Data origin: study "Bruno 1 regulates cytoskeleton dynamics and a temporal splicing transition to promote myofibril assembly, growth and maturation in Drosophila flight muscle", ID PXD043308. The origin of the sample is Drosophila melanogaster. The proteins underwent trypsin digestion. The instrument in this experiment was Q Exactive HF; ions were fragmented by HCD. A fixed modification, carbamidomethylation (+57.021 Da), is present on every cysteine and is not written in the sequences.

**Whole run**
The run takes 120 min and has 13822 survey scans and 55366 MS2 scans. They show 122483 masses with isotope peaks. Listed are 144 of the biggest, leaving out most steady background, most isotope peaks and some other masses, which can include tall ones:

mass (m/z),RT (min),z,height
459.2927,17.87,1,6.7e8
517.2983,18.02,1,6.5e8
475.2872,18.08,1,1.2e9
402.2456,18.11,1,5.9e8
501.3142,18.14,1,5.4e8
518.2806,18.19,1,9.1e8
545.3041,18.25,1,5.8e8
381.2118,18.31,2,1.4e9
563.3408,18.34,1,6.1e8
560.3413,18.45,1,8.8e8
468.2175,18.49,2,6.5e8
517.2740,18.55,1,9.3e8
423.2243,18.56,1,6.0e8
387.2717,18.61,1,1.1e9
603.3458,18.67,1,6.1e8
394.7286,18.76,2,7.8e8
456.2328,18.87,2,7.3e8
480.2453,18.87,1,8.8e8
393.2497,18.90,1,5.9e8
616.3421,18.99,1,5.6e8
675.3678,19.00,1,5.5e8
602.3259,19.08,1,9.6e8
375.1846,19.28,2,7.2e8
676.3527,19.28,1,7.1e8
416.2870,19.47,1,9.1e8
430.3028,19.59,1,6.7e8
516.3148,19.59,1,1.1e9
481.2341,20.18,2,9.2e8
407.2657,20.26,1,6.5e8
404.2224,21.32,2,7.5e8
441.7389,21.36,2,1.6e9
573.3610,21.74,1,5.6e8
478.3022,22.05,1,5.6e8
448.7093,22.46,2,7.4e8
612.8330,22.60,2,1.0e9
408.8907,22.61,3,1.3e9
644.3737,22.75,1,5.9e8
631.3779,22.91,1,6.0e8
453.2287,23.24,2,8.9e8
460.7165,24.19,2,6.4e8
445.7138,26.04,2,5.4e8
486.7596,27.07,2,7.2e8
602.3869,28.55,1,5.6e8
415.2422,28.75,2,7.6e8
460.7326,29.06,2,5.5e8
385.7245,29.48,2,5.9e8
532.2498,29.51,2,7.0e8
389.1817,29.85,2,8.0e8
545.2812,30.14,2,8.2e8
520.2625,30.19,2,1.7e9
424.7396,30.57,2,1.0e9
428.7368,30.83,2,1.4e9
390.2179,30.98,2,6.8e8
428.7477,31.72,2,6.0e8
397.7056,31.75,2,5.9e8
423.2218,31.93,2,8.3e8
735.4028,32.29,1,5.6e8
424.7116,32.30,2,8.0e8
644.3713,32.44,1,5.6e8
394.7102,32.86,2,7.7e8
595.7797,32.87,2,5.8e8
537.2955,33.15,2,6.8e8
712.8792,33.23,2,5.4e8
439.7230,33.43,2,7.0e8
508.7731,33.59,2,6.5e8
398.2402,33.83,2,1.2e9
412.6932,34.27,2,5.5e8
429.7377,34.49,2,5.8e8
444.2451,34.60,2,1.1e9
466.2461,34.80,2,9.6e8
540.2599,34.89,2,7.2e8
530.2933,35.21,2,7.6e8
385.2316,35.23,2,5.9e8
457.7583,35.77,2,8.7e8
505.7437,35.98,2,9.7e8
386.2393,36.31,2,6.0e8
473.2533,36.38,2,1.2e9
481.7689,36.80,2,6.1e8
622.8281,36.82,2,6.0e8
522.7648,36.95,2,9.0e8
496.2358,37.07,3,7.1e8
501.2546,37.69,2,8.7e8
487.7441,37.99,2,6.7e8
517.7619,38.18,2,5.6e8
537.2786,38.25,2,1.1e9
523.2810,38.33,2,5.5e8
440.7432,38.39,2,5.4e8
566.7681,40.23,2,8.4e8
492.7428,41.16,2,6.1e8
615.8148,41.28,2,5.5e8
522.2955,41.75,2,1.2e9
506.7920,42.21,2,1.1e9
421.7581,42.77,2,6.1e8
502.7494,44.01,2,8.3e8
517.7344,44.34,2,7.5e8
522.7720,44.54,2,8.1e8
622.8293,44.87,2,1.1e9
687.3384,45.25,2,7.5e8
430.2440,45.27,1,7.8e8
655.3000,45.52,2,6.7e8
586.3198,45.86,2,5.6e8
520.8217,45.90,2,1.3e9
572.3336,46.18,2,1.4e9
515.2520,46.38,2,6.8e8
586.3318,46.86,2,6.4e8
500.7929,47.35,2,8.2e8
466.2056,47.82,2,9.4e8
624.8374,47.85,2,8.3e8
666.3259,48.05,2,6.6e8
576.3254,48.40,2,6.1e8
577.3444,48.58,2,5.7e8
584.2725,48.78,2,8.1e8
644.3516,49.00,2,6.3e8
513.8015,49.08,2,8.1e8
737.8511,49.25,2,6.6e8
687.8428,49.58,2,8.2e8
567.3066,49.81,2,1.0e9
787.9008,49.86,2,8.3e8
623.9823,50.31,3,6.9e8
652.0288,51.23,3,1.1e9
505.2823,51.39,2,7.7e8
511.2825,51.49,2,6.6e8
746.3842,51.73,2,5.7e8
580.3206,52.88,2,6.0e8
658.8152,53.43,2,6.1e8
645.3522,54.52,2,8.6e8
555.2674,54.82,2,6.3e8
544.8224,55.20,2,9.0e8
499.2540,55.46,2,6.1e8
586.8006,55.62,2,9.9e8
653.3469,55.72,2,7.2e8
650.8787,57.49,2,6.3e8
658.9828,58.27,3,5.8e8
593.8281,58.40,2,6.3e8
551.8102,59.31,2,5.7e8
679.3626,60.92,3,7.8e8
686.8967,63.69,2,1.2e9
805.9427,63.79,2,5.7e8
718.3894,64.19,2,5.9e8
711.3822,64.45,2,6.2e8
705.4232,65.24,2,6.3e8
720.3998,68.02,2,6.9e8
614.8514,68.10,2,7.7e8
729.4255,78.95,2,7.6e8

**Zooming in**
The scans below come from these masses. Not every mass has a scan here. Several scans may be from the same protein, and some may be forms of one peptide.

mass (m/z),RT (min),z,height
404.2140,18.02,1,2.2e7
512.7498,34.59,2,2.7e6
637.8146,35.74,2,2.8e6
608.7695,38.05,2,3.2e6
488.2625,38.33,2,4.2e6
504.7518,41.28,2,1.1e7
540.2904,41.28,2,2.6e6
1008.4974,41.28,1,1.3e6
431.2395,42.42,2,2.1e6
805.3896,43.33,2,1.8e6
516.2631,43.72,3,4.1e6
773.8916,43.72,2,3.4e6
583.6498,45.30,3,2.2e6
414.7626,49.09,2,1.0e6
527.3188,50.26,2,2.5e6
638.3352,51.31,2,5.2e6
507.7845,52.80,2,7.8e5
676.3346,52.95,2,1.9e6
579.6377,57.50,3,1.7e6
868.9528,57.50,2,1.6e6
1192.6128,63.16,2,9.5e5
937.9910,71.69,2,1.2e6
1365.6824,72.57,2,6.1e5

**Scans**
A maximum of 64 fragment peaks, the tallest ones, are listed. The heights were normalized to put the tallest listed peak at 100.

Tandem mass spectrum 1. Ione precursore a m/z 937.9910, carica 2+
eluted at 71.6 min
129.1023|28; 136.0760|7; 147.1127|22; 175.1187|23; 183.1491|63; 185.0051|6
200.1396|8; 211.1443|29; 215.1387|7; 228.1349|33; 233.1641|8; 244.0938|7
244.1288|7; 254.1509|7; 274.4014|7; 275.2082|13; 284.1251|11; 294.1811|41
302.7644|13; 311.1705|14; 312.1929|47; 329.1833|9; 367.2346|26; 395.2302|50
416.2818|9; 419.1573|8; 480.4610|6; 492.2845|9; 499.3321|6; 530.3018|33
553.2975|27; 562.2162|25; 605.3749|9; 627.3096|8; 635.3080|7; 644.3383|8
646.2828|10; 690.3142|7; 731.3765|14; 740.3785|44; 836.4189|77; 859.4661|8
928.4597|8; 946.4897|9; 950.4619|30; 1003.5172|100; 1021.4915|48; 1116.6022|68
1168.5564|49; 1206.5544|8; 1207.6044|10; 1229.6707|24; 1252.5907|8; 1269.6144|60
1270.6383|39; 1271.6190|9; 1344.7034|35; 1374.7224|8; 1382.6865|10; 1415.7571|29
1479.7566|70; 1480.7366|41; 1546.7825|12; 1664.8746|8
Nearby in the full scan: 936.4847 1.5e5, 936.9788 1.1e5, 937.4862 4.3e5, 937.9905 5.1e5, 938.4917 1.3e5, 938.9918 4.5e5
Fragment annotation: 175.1187 [y1]; 200.1396 [a2]; 228.1349 [b2]; 311.1705 [b3-H2O]; 329.1833 [b3]; 419.1573 [TMAD internal]; 530.3018 [y4]; 646.2828 [b6]; 859.4661 [y7]; 946.4897 [y8]; 1003.5172 [y9]; 1116.6022 [y10]; 1229.6707 [y11]; 1344.7034 [y12]; 1415.7571 [y13]; 1546.7825 [y14]
Interpretation: NLTMADILGSSEINQLR
Est. probability: 0.99
Other candidates: none in contention
Source protein: FI16621p1 (CG30005-RA, H0RNE2)

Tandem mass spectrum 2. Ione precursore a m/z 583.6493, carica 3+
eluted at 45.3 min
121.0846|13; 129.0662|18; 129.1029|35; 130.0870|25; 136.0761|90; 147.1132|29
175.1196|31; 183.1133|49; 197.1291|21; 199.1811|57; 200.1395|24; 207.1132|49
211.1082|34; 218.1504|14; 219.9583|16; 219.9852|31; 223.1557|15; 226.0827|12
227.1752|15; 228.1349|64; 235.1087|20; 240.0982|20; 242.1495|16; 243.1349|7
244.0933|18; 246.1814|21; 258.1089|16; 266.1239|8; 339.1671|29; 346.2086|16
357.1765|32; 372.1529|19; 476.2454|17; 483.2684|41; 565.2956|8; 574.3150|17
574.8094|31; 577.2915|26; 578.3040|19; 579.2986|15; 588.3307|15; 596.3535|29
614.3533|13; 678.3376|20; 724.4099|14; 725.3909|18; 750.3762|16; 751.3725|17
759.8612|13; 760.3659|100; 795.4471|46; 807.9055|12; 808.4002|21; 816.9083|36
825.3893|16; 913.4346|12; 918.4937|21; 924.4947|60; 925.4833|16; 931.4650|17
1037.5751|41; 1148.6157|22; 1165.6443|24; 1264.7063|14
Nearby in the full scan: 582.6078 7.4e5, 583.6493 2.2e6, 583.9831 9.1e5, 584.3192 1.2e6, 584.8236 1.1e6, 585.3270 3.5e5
Fragment annotation: 129.1029 [y1-H2O]; 130.0870 [y1-NH3]; 147.1132 [y1]; 200.1395 [a2]; 211.1082 [b2-NH3]; 218.1504 [y2]; 228.1349 [b2]; 339.1671 [b3-H2O]; 346.2086 [y3]; 357.1765 [b3]; 372.1529 [NEQ internal]; 483.2684 [y4]; 574.3150 [y10-H2O++]; 574.8094 [y10-NH3++]; 596.3535 [y5]; 724.4099 [y6]; 795.4471 [y7]; 924.4947 [y8]; 1037.5751 [y9]; 1148.6157 [y10-NH3]; 1165.6443 [y10]; 1264.7063 [y11]
Interpretation: LNEQVQLEAQLHQAK
Est. probability: 0.99
Other candidates: none in contention
Source protein: GH01188p (Dmel\CG5886, Q9VBL3)

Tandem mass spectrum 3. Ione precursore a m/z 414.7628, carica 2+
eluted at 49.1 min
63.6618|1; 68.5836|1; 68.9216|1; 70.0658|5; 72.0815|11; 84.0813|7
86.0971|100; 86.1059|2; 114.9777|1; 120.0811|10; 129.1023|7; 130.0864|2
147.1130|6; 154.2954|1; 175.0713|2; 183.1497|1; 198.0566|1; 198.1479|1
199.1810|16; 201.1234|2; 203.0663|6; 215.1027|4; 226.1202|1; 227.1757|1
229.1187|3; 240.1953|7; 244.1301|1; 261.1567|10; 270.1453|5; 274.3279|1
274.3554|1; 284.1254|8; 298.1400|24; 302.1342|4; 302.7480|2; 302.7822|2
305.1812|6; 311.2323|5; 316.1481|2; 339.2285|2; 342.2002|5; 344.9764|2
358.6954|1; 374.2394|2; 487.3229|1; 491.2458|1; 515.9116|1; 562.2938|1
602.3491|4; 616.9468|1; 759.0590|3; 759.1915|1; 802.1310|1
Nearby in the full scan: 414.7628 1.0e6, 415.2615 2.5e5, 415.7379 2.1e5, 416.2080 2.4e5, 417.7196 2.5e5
Fragment annotation: 84.0813 [immonium K-NH3]; 86.0971 [immonium L/I]; 129.1023 [y1-H2O]; 130.0864 [y1-NH3]; 147.1130 [y1]; 199.1810 [a2]; 201.1234 [LD-CO internal]; 227.1757 [b2]; 229.1187 [LD internal]; 244.1301 [y2-NH3]; 261.1567 [y2]; 342.2002 [b3]; 374.2394 [y3]; 487.3229 [y4]; 602.3491 [y5]
Interpretation: LLDLINK
Est. probability: 0.98
Other candidates: none in contention
Source protein: Tiggrin (Tig, Q9VMD9)

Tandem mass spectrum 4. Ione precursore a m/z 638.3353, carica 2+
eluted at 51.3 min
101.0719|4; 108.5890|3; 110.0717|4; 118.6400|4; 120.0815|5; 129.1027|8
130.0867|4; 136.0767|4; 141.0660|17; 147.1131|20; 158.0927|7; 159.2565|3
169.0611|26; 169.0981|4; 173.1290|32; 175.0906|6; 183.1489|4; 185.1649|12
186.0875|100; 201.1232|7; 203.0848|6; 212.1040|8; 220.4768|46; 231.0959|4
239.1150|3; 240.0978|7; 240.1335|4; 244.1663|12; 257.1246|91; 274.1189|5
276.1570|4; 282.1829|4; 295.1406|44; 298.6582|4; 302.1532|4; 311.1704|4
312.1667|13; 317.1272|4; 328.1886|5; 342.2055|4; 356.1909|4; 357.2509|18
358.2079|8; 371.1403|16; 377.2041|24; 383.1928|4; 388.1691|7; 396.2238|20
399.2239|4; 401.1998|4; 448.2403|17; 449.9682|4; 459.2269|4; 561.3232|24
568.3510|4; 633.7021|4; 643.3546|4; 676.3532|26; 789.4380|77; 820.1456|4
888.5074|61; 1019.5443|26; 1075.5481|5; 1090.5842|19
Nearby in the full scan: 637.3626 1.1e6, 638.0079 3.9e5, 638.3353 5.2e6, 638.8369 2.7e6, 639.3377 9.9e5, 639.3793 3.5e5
Fragment annotation: 129.1027 [y1-H2O]; 130.0867 [y1-NH3]; 147.1131 [y1]; 158.0927 [a2]; 169.0611 [b2-NH3]; 175.0906 [AM-CO internal]; 186.0875 [b2]; 203.0848 [AM internal]; 231.0959 [TE internal]; 239.1150 [b3-H2O]; 240.0978 [b3-NH3]; 257.1246 [b3]; 276.1570 [y2]; 302.1532 [AMV internal]; 317.1272 [NAM internal]; 328.1886 [VID internal]; 342.2055 [IDL internal]; 371.1403 [b4-NH3]; 377.2041 [y3]; 388.1691 [b4]; 448.2403 [y4]; 459.2269 [MVID internal]; 561.3232 [y5]; 676.3532 [y6]; 789.4380 [y7]; 888.5074 [y8]; 1019.5443 [y9]; 1090.5842 [y10]
Interpretation: ANAMVIDLATEK
Est. probability: 0.99
Other candidates: none in contention
Source protein: GH01188p (Dmel\CG5886, Q9VBL3)

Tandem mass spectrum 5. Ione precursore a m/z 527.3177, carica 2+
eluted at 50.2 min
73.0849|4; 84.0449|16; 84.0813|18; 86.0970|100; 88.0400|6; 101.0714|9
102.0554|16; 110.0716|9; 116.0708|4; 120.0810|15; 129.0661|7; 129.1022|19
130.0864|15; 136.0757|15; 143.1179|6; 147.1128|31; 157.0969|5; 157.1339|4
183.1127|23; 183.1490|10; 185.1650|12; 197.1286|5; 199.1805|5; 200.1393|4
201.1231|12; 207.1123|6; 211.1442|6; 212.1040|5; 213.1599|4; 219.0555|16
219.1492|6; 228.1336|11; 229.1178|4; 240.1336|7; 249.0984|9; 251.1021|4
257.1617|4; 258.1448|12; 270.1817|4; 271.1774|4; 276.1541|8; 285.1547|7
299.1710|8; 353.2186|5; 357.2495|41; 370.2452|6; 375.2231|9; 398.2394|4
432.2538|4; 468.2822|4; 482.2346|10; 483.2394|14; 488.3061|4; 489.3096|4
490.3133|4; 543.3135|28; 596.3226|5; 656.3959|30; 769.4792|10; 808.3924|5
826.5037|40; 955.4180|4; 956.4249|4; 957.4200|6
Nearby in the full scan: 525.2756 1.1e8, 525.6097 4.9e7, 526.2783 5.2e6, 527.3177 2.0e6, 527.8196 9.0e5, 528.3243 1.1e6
Fragment annotation: 84.0449 [immonium E-H2O]; 84.0813 [immonium K-NH3]; 86.0970 [immonium L/I]; 101.0714 [a2]; 102.0554 [immonium E]; 129.0661 [b2]; 129.1022 [y1-H2O]; 130.0864 [y1-NH3]; 147.1128 [y1]; 157.0969 [VG internal]; 183.1490 [PI-CO internal]; 200.1393 [a3]; 211.1442 [PI internal]; 228.1336 [b3]; 257.1617 [a4]; 270.1817 [VGL internal]; 285.1547 [b4]; 357.2495 [y3]; 370.2452 [a5]; 398.2394 [b5]; 468.2822 [y4-H2O]; 543.3135 [y5]; 656.3959 [y6]; 769.4792 [y7]; 826.5037 [y8]
Interpretation: GAVGLLGEPIK
Est. probability: 0.99
Other candidates: none in contention
Source protein: FI16623p1 (Dmel\CG15653, Q9W2M9)

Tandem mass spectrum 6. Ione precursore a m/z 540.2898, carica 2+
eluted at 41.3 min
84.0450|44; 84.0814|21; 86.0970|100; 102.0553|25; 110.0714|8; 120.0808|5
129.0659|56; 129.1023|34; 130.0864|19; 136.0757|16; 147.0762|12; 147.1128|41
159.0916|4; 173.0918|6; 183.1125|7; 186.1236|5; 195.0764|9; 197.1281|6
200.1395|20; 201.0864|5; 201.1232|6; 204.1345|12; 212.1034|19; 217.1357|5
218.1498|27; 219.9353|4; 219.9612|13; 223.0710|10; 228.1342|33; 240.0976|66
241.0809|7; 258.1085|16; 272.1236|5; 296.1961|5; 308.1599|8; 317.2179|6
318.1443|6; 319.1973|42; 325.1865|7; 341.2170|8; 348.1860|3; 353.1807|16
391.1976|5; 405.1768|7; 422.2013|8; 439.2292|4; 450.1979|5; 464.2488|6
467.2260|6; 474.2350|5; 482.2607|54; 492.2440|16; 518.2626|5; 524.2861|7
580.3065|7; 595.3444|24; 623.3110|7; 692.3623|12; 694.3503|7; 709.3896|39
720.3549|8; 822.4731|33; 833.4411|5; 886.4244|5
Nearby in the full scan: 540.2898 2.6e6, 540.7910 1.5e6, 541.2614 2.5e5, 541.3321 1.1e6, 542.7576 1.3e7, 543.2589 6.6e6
Fragment annotation: 84.0450 [immonium E-H2O]; 84.0814 [immonium K-NH3]; 86.0970 [immonium L/I]; 102.0553 [a1]; 129.1023 [y1-H2O]; 130.0864 [y1-NH3]; 136.0757 [immonium Y]; 147.1128 [y1]; 173.0918 [TA internal]; 200.1395 [y2-H2O]; 201.1232 [y2-NH3]; 218.1498 [y2]; 228.1342 [LN internal]; 240.0976 [b2-H2O]; 241.0809 [b2-NH3]; 258.1085 [b2]; 319.1973 [y3]; 341.2170 [LNI internal]; 353.1807 [b3-H2O]; 391.1976 [NIY internal]; 464.2488 [y4-H2O]; 467.2260 [b4-H2O]; 482.2607 [y4]; 492.2440 [NIYT internal]; 580.3065 [b5-H2O]; 595.3444 [y5]; 692.3623 [y6-NH3]; 709.3896 [y6]; 822.4731 [y7]
Interpretation: EQLNIYTAK
Est. probability: 0.99
Other candidates: none in contention
Source protein: GH01188p (Dmel\CG5886, Q9VBL3)

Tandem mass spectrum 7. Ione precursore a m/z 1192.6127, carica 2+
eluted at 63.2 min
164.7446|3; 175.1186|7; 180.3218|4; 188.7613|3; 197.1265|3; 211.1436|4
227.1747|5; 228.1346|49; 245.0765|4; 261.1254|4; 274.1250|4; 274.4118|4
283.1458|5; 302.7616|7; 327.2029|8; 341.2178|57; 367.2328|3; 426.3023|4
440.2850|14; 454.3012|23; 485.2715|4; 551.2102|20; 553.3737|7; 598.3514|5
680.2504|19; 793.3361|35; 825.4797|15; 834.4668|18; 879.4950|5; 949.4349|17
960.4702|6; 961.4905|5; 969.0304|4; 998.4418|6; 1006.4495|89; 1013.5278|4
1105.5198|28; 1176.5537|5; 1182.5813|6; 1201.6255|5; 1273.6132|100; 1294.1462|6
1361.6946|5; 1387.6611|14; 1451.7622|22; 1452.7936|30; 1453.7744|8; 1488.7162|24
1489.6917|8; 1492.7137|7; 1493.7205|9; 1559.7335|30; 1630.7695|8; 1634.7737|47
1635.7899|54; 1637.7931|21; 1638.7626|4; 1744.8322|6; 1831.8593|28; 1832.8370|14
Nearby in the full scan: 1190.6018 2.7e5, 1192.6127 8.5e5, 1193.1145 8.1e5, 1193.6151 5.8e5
Fragment annotation: 227.1747 [IL internal]; 228.1346 [b2]; 245.0765 [DE internal]; 327.2029 [GGVL internal]; 341.2178 [b3]; 440.2850 [NILV internal]; 454.3012 [b4]; 551.2102 [y4]; 553.3737 [b5]; 680.2504 [y5]; 793.3361 [y6]; 825.4797 [b8]; 879.4950 [b9-NH3]; 949.4349 [y8]; 1006.4495 [y9]; 1105.5198 [y10]; 1176.5537 [y11]; 1273.6132 [y12]; 1387.6611 [y13]; 1488.7162 [y14]; 1559.7335 [y15]; 1630.7695 [y16]; 1744.8322 [y17]; 1831.8593 [y18]
Interpretation: LNILVSNAATNPAVGGVLECDEK
Est. probability: 0.99
Other candidates: none in contention
Source protein: Dehydrogenase/reductase 4 (Dhrs4, Q9VRJ4)

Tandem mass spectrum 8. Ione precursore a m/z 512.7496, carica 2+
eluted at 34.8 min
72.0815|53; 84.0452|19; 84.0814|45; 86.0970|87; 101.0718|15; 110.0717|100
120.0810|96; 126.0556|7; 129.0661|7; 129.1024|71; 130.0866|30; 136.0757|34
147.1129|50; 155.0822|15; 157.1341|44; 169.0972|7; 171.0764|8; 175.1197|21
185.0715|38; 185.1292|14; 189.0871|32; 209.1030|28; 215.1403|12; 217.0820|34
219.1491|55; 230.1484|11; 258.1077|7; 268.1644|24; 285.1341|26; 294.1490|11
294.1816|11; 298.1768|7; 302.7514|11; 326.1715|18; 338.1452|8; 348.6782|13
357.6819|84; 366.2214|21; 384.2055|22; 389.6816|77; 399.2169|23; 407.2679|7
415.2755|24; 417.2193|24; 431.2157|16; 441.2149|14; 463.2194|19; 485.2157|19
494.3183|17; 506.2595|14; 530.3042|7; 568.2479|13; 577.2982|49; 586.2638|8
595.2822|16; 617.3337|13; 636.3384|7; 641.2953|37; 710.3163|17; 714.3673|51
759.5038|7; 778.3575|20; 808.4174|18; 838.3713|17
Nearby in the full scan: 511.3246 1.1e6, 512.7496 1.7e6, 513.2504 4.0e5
Fragment annotation: 72.0815 [immonium V]; 84.0452 [immonium E-H2O]; 84.0814 [immonium K-NH3]; 110.0717 [immonium H]; 120.0810 [immonium F]; 129.1024 [y1-H2O]; 130.0866 [y1-NH3]; 147.1129 [y1]; 219.1491 [a2]; 230.1484 [y2-CH4SO]; 294.1490 [y2]; 338.1452 [HAE internal]; 357.6819 [y6-CH4SO++]; 384.2055 [b3]; 389.6816 [y6++]; 431.2157 [y7-CH4SO++]; 441.2149 [y3]; 463.2194 [y7++]; 485.2157 [FHAE internal]; 506.2595 [y4-CH4SO]; 577.2982 [y5-CH4SO]; 641.2953 [y5]; 778.3575 [y6]
Interpretation: VFHAEFM(ox)K
Est. probability: 0.99
Other candidates: none in contention
Source protein: alanine transaminase (Alat, Q8T9D5)

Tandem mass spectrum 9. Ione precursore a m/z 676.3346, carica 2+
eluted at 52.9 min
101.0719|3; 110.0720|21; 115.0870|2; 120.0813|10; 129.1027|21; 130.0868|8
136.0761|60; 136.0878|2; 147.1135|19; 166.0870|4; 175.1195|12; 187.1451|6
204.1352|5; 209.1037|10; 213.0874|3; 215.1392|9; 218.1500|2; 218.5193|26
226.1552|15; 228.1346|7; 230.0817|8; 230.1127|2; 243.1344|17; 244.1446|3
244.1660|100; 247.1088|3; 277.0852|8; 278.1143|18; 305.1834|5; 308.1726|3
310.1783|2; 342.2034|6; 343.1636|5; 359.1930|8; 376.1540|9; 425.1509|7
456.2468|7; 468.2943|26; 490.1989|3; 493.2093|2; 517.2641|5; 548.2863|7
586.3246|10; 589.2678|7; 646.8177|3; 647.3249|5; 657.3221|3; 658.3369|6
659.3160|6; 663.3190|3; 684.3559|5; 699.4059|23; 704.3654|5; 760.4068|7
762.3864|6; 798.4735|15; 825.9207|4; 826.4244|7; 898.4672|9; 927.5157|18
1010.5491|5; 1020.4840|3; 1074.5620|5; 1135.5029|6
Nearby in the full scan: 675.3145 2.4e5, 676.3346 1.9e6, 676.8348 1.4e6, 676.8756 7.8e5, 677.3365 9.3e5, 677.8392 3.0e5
Fragment annotation: 129.1027 [y1-H2O]; 130.0868 [y1-NH3]; 136.0761 [immonium Y]; 147.1135 [y1]; 213.0874 [DP internal]; 226.1552 [y2-H2O]; 228.1346 [LN internal]; 244.1660 [y2]; 277.0852 [M(ox)E internal]; 278.1143 [b3]; 342.2034 [EVL internal]; 343.1636 [NLD internal]; 359.1930 [y3]; 376.1540 [M(ox)EV internal]; 425.1509 [b4]; 456.2468 [EVLN internal]; 586.3246 [y5]; 589.2678 [b6-CH4SO]; 699.4059 [y6]; 798.4735 [y7]; 927.5157 [y8]; 1010.5491 [y9-CH4SO]; 1074.5620 [y9]
Interpretation: GGYM(ox)EVLNLDPK
Est. probability: 0.99
Other candidates: none in contention
Source protein: alanine transaminase (Alat, Q8T9D5)

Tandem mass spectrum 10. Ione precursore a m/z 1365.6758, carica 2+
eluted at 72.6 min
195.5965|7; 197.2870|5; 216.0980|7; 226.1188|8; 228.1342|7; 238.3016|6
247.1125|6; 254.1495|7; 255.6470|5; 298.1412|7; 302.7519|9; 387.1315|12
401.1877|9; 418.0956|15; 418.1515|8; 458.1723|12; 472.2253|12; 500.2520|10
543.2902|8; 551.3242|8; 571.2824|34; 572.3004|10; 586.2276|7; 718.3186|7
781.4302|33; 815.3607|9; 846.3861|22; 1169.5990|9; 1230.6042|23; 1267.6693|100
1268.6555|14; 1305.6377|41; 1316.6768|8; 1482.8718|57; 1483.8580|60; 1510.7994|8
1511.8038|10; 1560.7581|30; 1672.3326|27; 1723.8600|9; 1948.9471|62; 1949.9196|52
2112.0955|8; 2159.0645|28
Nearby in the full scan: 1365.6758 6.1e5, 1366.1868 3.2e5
Fragment annotation: 226.1188 [b3]; 254.1495 [PGV internal]; 401.1877 [PGVM(ox) internal]; 472.2253 [b5]; 500.2520 [PGVM(ox)V internal]; 571.2824 [b6]; 781.4302 [b8]; 815.3607 [y7]; 1169.5990 [b11]; 1560.7581 [y14]; 1948.9471 [y17]; 2159.0645 [y19]
Interpretation: APGVM(ox)VPIPQYPLYSATISEYGMTK isolated at M+1
Est. probability: 0.75
Other candidates: none in contention
Source protein: alanine transaminase (Alat, Q8T9D5), if the peptide is right

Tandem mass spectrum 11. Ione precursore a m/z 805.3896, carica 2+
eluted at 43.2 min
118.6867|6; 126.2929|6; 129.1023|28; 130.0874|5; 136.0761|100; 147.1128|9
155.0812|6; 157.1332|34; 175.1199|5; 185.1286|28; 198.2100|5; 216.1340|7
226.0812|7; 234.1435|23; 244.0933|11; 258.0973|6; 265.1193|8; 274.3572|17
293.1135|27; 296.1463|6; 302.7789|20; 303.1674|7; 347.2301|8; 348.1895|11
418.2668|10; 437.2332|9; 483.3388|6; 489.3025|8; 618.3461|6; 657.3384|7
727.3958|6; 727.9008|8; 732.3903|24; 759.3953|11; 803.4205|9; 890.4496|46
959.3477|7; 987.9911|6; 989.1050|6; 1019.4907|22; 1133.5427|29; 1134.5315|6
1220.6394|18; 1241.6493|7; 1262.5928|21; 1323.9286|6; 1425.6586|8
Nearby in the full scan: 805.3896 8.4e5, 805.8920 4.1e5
Fragment annotation: 129.1023 [y1-H2O]; 130.0874 [y1-NH3]; 136.0761 [immonium Y]; 147.1128 [y1]; 157.1332 [a2]; 185.1286 [b2]; 216.1340 [y2-H2O]; 226.0812 [EN-H2O internal]; 234.1435 [y2]; 244.0933 [EN internal]; 265.1193 [YE-CO internal]; 293.1135 [YE internal]; 347.2301 [y3]; 348.1895 [b3]; 418.2668 [y4]; 489.3025 [y5]; 618.3461 [y6]; 732.3903 [y7]; 803.4205 [y8]; 890.4496 [y9]; 1019.4907 [y10]; 1133.5427 [y11]; 1262.5928 [y12]; 1425.6586 [y13]
Interpretation: ALYENESANEAALSK
Est. probability: 0.99
Other candidates: none in contention
Source protein: Dehydrogenase/reductase 4 (Dhrs4, Q9VRJ4)

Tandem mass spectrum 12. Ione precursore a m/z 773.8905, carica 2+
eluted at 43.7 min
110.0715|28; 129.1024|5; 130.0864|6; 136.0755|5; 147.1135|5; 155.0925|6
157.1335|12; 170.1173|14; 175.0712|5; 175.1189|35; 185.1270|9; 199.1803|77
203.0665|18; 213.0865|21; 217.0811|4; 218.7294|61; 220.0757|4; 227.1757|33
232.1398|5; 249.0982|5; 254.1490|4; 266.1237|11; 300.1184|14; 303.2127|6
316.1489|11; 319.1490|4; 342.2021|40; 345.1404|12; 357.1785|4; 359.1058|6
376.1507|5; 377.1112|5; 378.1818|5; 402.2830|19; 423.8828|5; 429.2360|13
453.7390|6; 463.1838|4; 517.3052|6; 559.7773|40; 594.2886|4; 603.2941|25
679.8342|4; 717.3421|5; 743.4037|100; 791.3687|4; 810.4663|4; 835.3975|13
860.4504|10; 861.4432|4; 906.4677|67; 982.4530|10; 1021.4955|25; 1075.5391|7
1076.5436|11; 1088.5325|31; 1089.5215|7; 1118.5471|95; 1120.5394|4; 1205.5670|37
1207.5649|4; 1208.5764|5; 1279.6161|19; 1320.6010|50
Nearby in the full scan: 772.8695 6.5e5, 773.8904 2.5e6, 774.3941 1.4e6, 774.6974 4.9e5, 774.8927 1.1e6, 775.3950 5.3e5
Fragment annotation: 129.1024 [y1-H2O]; 130.0864 [y1-NH3]; 136.0755 [immonium Y]; 147.1135 [y1]; 175.0712 [DS-CO internal]; 199.1803 [a2]; 203.0665 [DS internal]; 227.1757 [b2]; 342.2021 [b3]; 376.1507 [PDY internal]; 402.2830 [y3]; 429.2360 [b4]; 453.7390 [y7++]; 463.1838 [SPDY internal]; 517.3052 [y4]; 559.7773 [y9++]; 594.2886 [y10-H2O++]; 603.2941 [y10++]; 717.3421 [y12++]; 743.4037 [y6]; 906.4677 [y7]; 1021.4955 [y8]; 1118.5471 [y9]; 1205.5670 [y10]; 1320.6010 [y11]
Interpretation: LLDSPDYPEDVK(fo)K
Est. probability: 0.85
Other candidates: none in contention
Source protein: alanine transaminase (Alat, Q8T9D5)

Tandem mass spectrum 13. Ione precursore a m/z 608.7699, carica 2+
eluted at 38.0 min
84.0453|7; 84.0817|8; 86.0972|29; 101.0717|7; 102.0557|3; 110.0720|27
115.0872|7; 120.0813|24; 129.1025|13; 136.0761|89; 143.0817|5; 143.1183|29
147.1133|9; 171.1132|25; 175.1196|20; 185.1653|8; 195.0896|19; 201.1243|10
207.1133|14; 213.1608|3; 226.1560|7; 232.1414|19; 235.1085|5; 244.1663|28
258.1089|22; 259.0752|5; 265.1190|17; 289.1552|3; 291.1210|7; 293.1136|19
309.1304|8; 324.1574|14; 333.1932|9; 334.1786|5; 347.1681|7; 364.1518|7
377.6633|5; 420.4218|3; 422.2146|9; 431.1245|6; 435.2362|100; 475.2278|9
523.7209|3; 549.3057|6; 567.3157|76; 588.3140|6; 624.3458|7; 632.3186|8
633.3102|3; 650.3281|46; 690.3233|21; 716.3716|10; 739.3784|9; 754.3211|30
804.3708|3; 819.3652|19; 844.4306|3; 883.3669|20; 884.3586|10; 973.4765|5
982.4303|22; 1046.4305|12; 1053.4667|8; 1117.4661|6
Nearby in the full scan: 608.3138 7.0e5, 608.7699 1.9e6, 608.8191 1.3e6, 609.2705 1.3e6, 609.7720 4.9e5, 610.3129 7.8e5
Fragment annotation: 84.0453 [immonium E-H2O]; 102.0557 [immonium E]; 136.0761 [immonium Y]; 143.1183 [a2]; 171.1132 [b2]; 175.1196 [y1]; 334.1786 [b3]; 364.1518 [AYE internal]; 377.6633 [y6++]; 435.2362 [y3]; 523.7209 [y8++]; 690.3233 [y6-CH4SO]; 754.3211 [y6]; 819.3652 [y7-CH4SO]; 883.3669 [y7]; 982.4303 [y8-CH4SO]; 1046.4305 [y8]; 1053.4667 [y9-CH4SO]; 1117.4661 [y9]
Interpretation: VAYEM(ox)GDPYR
Est. probability: 0.99
Other candidates: none in contention
Source protein: alanine transaminase (Alat, Q8T9D5)

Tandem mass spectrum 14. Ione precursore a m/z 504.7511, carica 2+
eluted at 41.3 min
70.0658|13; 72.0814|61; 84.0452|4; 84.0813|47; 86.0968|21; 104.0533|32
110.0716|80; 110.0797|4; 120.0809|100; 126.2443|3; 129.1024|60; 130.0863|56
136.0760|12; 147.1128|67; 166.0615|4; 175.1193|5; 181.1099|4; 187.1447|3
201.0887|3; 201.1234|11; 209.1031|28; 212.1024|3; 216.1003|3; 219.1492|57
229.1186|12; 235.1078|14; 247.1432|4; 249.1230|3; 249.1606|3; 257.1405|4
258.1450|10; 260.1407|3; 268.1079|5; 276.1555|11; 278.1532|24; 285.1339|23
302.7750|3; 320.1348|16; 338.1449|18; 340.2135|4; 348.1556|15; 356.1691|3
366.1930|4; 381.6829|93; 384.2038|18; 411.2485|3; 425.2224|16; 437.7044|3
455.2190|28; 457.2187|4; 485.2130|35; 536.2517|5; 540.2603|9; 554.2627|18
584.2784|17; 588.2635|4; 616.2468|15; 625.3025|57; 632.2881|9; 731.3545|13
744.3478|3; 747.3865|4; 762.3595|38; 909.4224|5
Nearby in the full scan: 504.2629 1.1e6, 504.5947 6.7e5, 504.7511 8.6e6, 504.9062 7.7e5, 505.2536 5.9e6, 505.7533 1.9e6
Relative to scan 8, the neutral mass is about 16.00 Da lighter. The peaks in common include scan 8's b3 and y1. Moved by the same mass, divided by the ion's charge: that scan's y2 to 278.1532, y3 to 425.2224, y5 to 625.3025, y6 to 762.3595, y6++ to 381.6829.
Fragment annotation: 72.0814 [immonium V]; 84.0452 [immonium E-H2O]; 84.0813 [immonium K-NH3]; 104.0533 [immonium M]; 110.0716 [immonium H]; 120.0809 [immonium F]; 129.1024 [y1-H2O]; 130.0863 [y1-NH3]; 147.1128 [y1]; 181.1099 [HA-CO internal]; 201.0887 [AE internal]; 209.1031 [HA internal]; 219.1492 [a2]; 247.1432 [b2]; 257.1405 [FH-CO internal]; 260.1407 [y2-H2O]; 278.1532 [y2]; 285.1339 [FH internal]; 320.1348 [HAE-H2O internal]; 338.1449 [HAE internal]; 348.1556 [AEF internal]; 356.1691 [FHA internal]; 366.1930 [b3-H2O]; 381.6829 [y6++]; 384.2038 [b3]; 425.2224 [y3]; 455.2190 [y7++]; 485.2130 [FHAE internal]; 536.2517 [y4-H2O]; 554.2627 [y4]; 584.2784 [b5]; 625.3025 [y5]; 731.3545 [b6]; 744.3478 [y6-H2O]; 762.3595 [y6]; 909.4224 [y7]
Interpretation: VFHAEFMK
Est. probability: 0.99
Other candidates: none in contention
Source protein: alanine transaminase (Alat, Q8T9D5)

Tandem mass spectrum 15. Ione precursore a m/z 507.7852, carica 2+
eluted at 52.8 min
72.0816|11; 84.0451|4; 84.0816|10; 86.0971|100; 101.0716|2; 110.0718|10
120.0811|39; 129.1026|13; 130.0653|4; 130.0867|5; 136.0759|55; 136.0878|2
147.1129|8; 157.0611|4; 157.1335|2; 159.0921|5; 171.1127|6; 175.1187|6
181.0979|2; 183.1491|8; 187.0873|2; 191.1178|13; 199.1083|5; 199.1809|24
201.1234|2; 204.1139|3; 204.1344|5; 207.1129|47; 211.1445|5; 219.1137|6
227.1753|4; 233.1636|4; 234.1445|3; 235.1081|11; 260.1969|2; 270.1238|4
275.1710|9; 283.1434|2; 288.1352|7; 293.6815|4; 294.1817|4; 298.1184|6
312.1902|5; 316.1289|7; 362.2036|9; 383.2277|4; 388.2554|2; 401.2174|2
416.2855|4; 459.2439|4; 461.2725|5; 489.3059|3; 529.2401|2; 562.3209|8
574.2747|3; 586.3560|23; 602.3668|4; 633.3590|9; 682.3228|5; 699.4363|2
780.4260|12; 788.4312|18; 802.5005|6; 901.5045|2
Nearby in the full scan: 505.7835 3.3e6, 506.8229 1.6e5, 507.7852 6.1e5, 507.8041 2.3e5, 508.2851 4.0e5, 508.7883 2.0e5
Fragment annotation: 84.0451 [immonium E-H2O]; 84.0816 [immonium K-NH3]; 86.0971 [immonium L/I]; 129.1026 [y1-H2O]; 130.0867 [y1-NH3]; 147.1129 [y1]; 159.0921 [immonium W]; 204.1344 [y2]; 275.1710 [y3]; 288.1352 [a2]; 293.6815 [y6++]; 294.1817 [IPT-H2O internal]; 298.1184 [b2-H2O]; 312.1902 [IPT internal]; 316.1289 [b2]; 383.2277 [PTIA internal]; 388.2554 [y4]; 401.2174 [a3]; 489.3059 [y5]; 586.3560 [y6]; 699.4363 [y7]
Interpretation: EWIPTIAGK
Est. probability: 0.99
Other candidates: none in contention
Source protein: ALG-2 interacting protein X (ALiX, Q9VB05)

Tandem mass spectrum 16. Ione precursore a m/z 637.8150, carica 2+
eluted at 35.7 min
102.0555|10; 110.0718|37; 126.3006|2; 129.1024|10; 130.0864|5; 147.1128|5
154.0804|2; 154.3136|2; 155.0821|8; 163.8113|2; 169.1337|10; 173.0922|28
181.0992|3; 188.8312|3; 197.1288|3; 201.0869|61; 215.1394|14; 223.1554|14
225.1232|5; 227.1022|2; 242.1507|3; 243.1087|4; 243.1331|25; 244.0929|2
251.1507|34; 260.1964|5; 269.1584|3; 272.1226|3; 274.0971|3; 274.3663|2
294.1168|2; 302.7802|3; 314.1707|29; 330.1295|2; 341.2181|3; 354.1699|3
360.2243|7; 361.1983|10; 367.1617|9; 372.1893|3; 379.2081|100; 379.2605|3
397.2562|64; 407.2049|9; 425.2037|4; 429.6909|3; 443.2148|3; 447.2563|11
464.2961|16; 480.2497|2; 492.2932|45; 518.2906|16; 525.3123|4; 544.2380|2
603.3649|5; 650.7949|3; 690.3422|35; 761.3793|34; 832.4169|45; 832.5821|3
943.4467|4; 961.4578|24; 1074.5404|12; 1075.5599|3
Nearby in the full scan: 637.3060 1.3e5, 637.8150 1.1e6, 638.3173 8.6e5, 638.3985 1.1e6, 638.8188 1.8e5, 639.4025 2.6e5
Fragment annotation: 102.0555 [immonium E]; 129.1024 [y1-H2O]; 130.0864 [y1-NH3]; 147.1128 [y1]; 173.0922 [a2]; 201.0869 [b2]; 244.0929 [AGD internal]; 272.1226 [EAA internal]; 314.1707 [b3]; 360.2243 [y3]; 372.1893 [y8-H2O++]; 425.2037 [b4-H2O]; 443.2148 [b4]; 447.2563 [y4]; 518.2906 [y5]; 690.3422 [y7]; 761.3793 [y8]; 832.4169 [y9]; 943.4467 [y10-H2O]; 961.4578 [y10]; 1074.5404 [y11]
Interpretation: AELEAAGDASNVK
Est. probability: 0.99
Other candidates: none in contention
Source protein: GH01188p (Dmel\CG5886, Q9VBL3)

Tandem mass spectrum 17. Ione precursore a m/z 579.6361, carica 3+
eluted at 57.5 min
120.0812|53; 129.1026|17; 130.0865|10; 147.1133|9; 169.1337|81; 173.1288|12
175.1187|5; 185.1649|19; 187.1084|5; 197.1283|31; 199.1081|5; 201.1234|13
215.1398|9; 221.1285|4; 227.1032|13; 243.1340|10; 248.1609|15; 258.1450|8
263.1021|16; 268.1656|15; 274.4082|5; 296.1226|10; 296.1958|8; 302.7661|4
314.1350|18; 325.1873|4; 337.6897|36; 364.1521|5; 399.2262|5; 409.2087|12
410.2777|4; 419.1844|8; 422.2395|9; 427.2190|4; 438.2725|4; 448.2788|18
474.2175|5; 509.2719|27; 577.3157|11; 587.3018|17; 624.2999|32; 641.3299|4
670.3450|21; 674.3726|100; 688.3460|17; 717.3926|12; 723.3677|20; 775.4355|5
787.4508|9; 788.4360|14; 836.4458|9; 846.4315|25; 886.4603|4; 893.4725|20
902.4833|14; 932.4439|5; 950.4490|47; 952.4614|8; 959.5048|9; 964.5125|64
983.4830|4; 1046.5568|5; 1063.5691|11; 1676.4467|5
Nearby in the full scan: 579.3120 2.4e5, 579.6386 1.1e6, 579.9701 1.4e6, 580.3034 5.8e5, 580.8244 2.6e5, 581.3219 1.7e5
Fragment annotation: 120.0812 [immonium F]; 129.1026 [y1-H2O]; 130.0865 [y1-NH3]; 147.1133 [y1]; 199.1081 [b2-NH3]; 248.1609 [y2]; 296.1226 [PES-H2O internal]; 314.1350 [PES internal]; 337.6897 [y6++]; 364.1521 [TFD internal]; 409.2087 [b7-H2O++]; 427.2190 [LPES internal]; 448.2788 [y4]; 474.2175 [b4]; 577.3157 [y5]; 587.3018 [b5]; 670.3450 [b6-H2O]; 674.3726 [y6]; 688.3460 [b6]; 787.4508 [y7]; 902.4833 [y8]; 932.4439 [b8-H2O]; 950.4490 [b8]
Interpretation: KSEELTFDLPESITK
Est. probability: 0.99
Other candidates: none in contention
Source protein: FI16623p1 (Dmel\CG15653, Q9W2M9)

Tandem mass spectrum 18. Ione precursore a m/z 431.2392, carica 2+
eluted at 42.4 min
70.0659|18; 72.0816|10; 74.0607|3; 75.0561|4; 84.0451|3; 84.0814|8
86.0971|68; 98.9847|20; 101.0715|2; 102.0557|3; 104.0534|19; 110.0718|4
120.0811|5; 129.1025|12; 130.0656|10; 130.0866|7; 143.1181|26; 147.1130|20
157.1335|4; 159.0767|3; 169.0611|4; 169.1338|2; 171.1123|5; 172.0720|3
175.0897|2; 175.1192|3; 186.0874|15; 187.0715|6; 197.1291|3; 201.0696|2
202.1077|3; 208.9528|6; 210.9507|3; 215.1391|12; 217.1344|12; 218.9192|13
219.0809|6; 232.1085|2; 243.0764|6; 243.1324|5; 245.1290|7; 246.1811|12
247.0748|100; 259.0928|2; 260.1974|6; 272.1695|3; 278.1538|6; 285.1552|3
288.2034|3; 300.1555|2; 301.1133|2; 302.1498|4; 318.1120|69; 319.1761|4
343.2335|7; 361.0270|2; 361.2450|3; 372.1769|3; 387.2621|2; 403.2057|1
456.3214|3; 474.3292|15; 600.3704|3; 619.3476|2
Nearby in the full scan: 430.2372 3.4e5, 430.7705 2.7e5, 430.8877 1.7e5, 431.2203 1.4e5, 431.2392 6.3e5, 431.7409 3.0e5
Fragment annotation: 72.0816 [immonium V]; 84.0451 [immonium E-H2O]; 84.0814 [immonium K-NH3]; 86.0971 [immonium L/I]; 102.0557 [immonium E]; 104.0534 [immonium M]; 129.1025 [y1-H2O]; 130.0866 [y1-NH3]; 147.1130 [y1]; 215.1391 [a2]; 243.1324 [b2]; 278.1538 [y2]; 372.1769 [b3]; 619.3476 [y5]
Interpretation: LEELVMK
Est. probability: 0.75
Other candidates: EIEMVLK, probability 0.15
Source protein: GH01188p (Dmel\CG5886, Q9VBL3), if the peptide is right

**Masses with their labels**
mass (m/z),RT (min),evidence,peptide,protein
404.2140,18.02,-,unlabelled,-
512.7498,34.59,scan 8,VFHAEFM(ox)K,Alat
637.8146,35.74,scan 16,AELEAAGDASNVK,GH01188p (Q9VBL3)
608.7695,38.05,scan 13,VAYEM(ox)GDPYR,Alat
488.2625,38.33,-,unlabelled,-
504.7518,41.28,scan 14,VFHAEFMK,Alat
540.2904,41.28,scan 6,EQLNIYTAK,GH01188p (Q9VBL3)
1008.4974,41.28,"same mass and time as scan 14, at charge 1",VFHAEFMK,Alat
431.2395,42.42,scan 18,LEELVMK (uncertain),"GH01188p (Q9VBL3), if the peptide is right"
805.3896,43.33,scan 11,ALYENESANEAALSK,Dhrs4
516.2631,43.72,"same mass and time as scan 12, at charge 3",LLDSPDYPEDVK(fo)K,Alat
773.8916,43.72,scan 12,LLDSPDYPEDVK(fo)K,Alat
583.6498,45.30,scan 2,LNEQVQLEAQLHQAK,GH01188p (Q9VBL3)
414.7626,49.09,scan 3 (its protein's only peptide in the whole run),LLDLINK,Tig (rests on one peptide)
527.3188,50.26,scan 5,GAVGLLGEPIK,FI16623p1 (Q9W2M9)
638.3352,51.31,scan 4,ANAMVIDLATEK,GH01188p (Q9VBL3)
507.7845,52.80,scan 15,EWIPTIAGK,ALiX
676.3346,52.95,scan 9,GGYM(ox)EVLNLDPK,Alat
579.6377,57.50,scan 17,KSEELTFDLPESITK,FI16623p1 (Q9W2M9)
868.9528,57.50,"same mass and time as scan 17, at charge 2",KSEELTFDLPESITK,FI16623p1 (Q9W2M9)
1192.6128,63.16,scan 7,LNILVSNAATNPAVGGVLECDEK,Dhrs4
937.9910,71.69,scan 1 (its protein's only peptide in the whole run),NLTMADILGSSEINQLR,FI16621p1 (H0RNE2) (rests on one peptide)
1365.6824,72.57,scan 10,APGVM(ox)VPIPQYPLYSATISEYGMTK isolated at M+1 (uncertain),"Alat, if the peptide is right"

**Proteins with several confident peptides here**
- Scans 2, 4, 6 and 16: 4 peptides of GH01188p (Dmel\CG5886, Q9VBL3). These scans cover residues 176-190, 235-243, 289-300 and 460-472 of its 515 residues. Scan 18 may belong here too.
- Scans 5 and 17: 2 peptides of FI16623p1 (Dmel\CG15653, Q9W2M9). These scans cover residues 56-66 and 132-146 of its 170 residues.
- Scans 7 and 11: 2 peptides of Dehydrogenase/reductase 4 (Dhrs4, Q9VRJ4). These scans cover residues 149-171 and 261-275 of its 317 residues.
- Scans 8, 9, 12, 13 and 14: 4 peptides of alanine transaminase (Alat, Q8T9D5). These scans cover residues 167-179, 365-374, 396-407 and 558-565 of its 568 residues. Scan 10 may belong here too.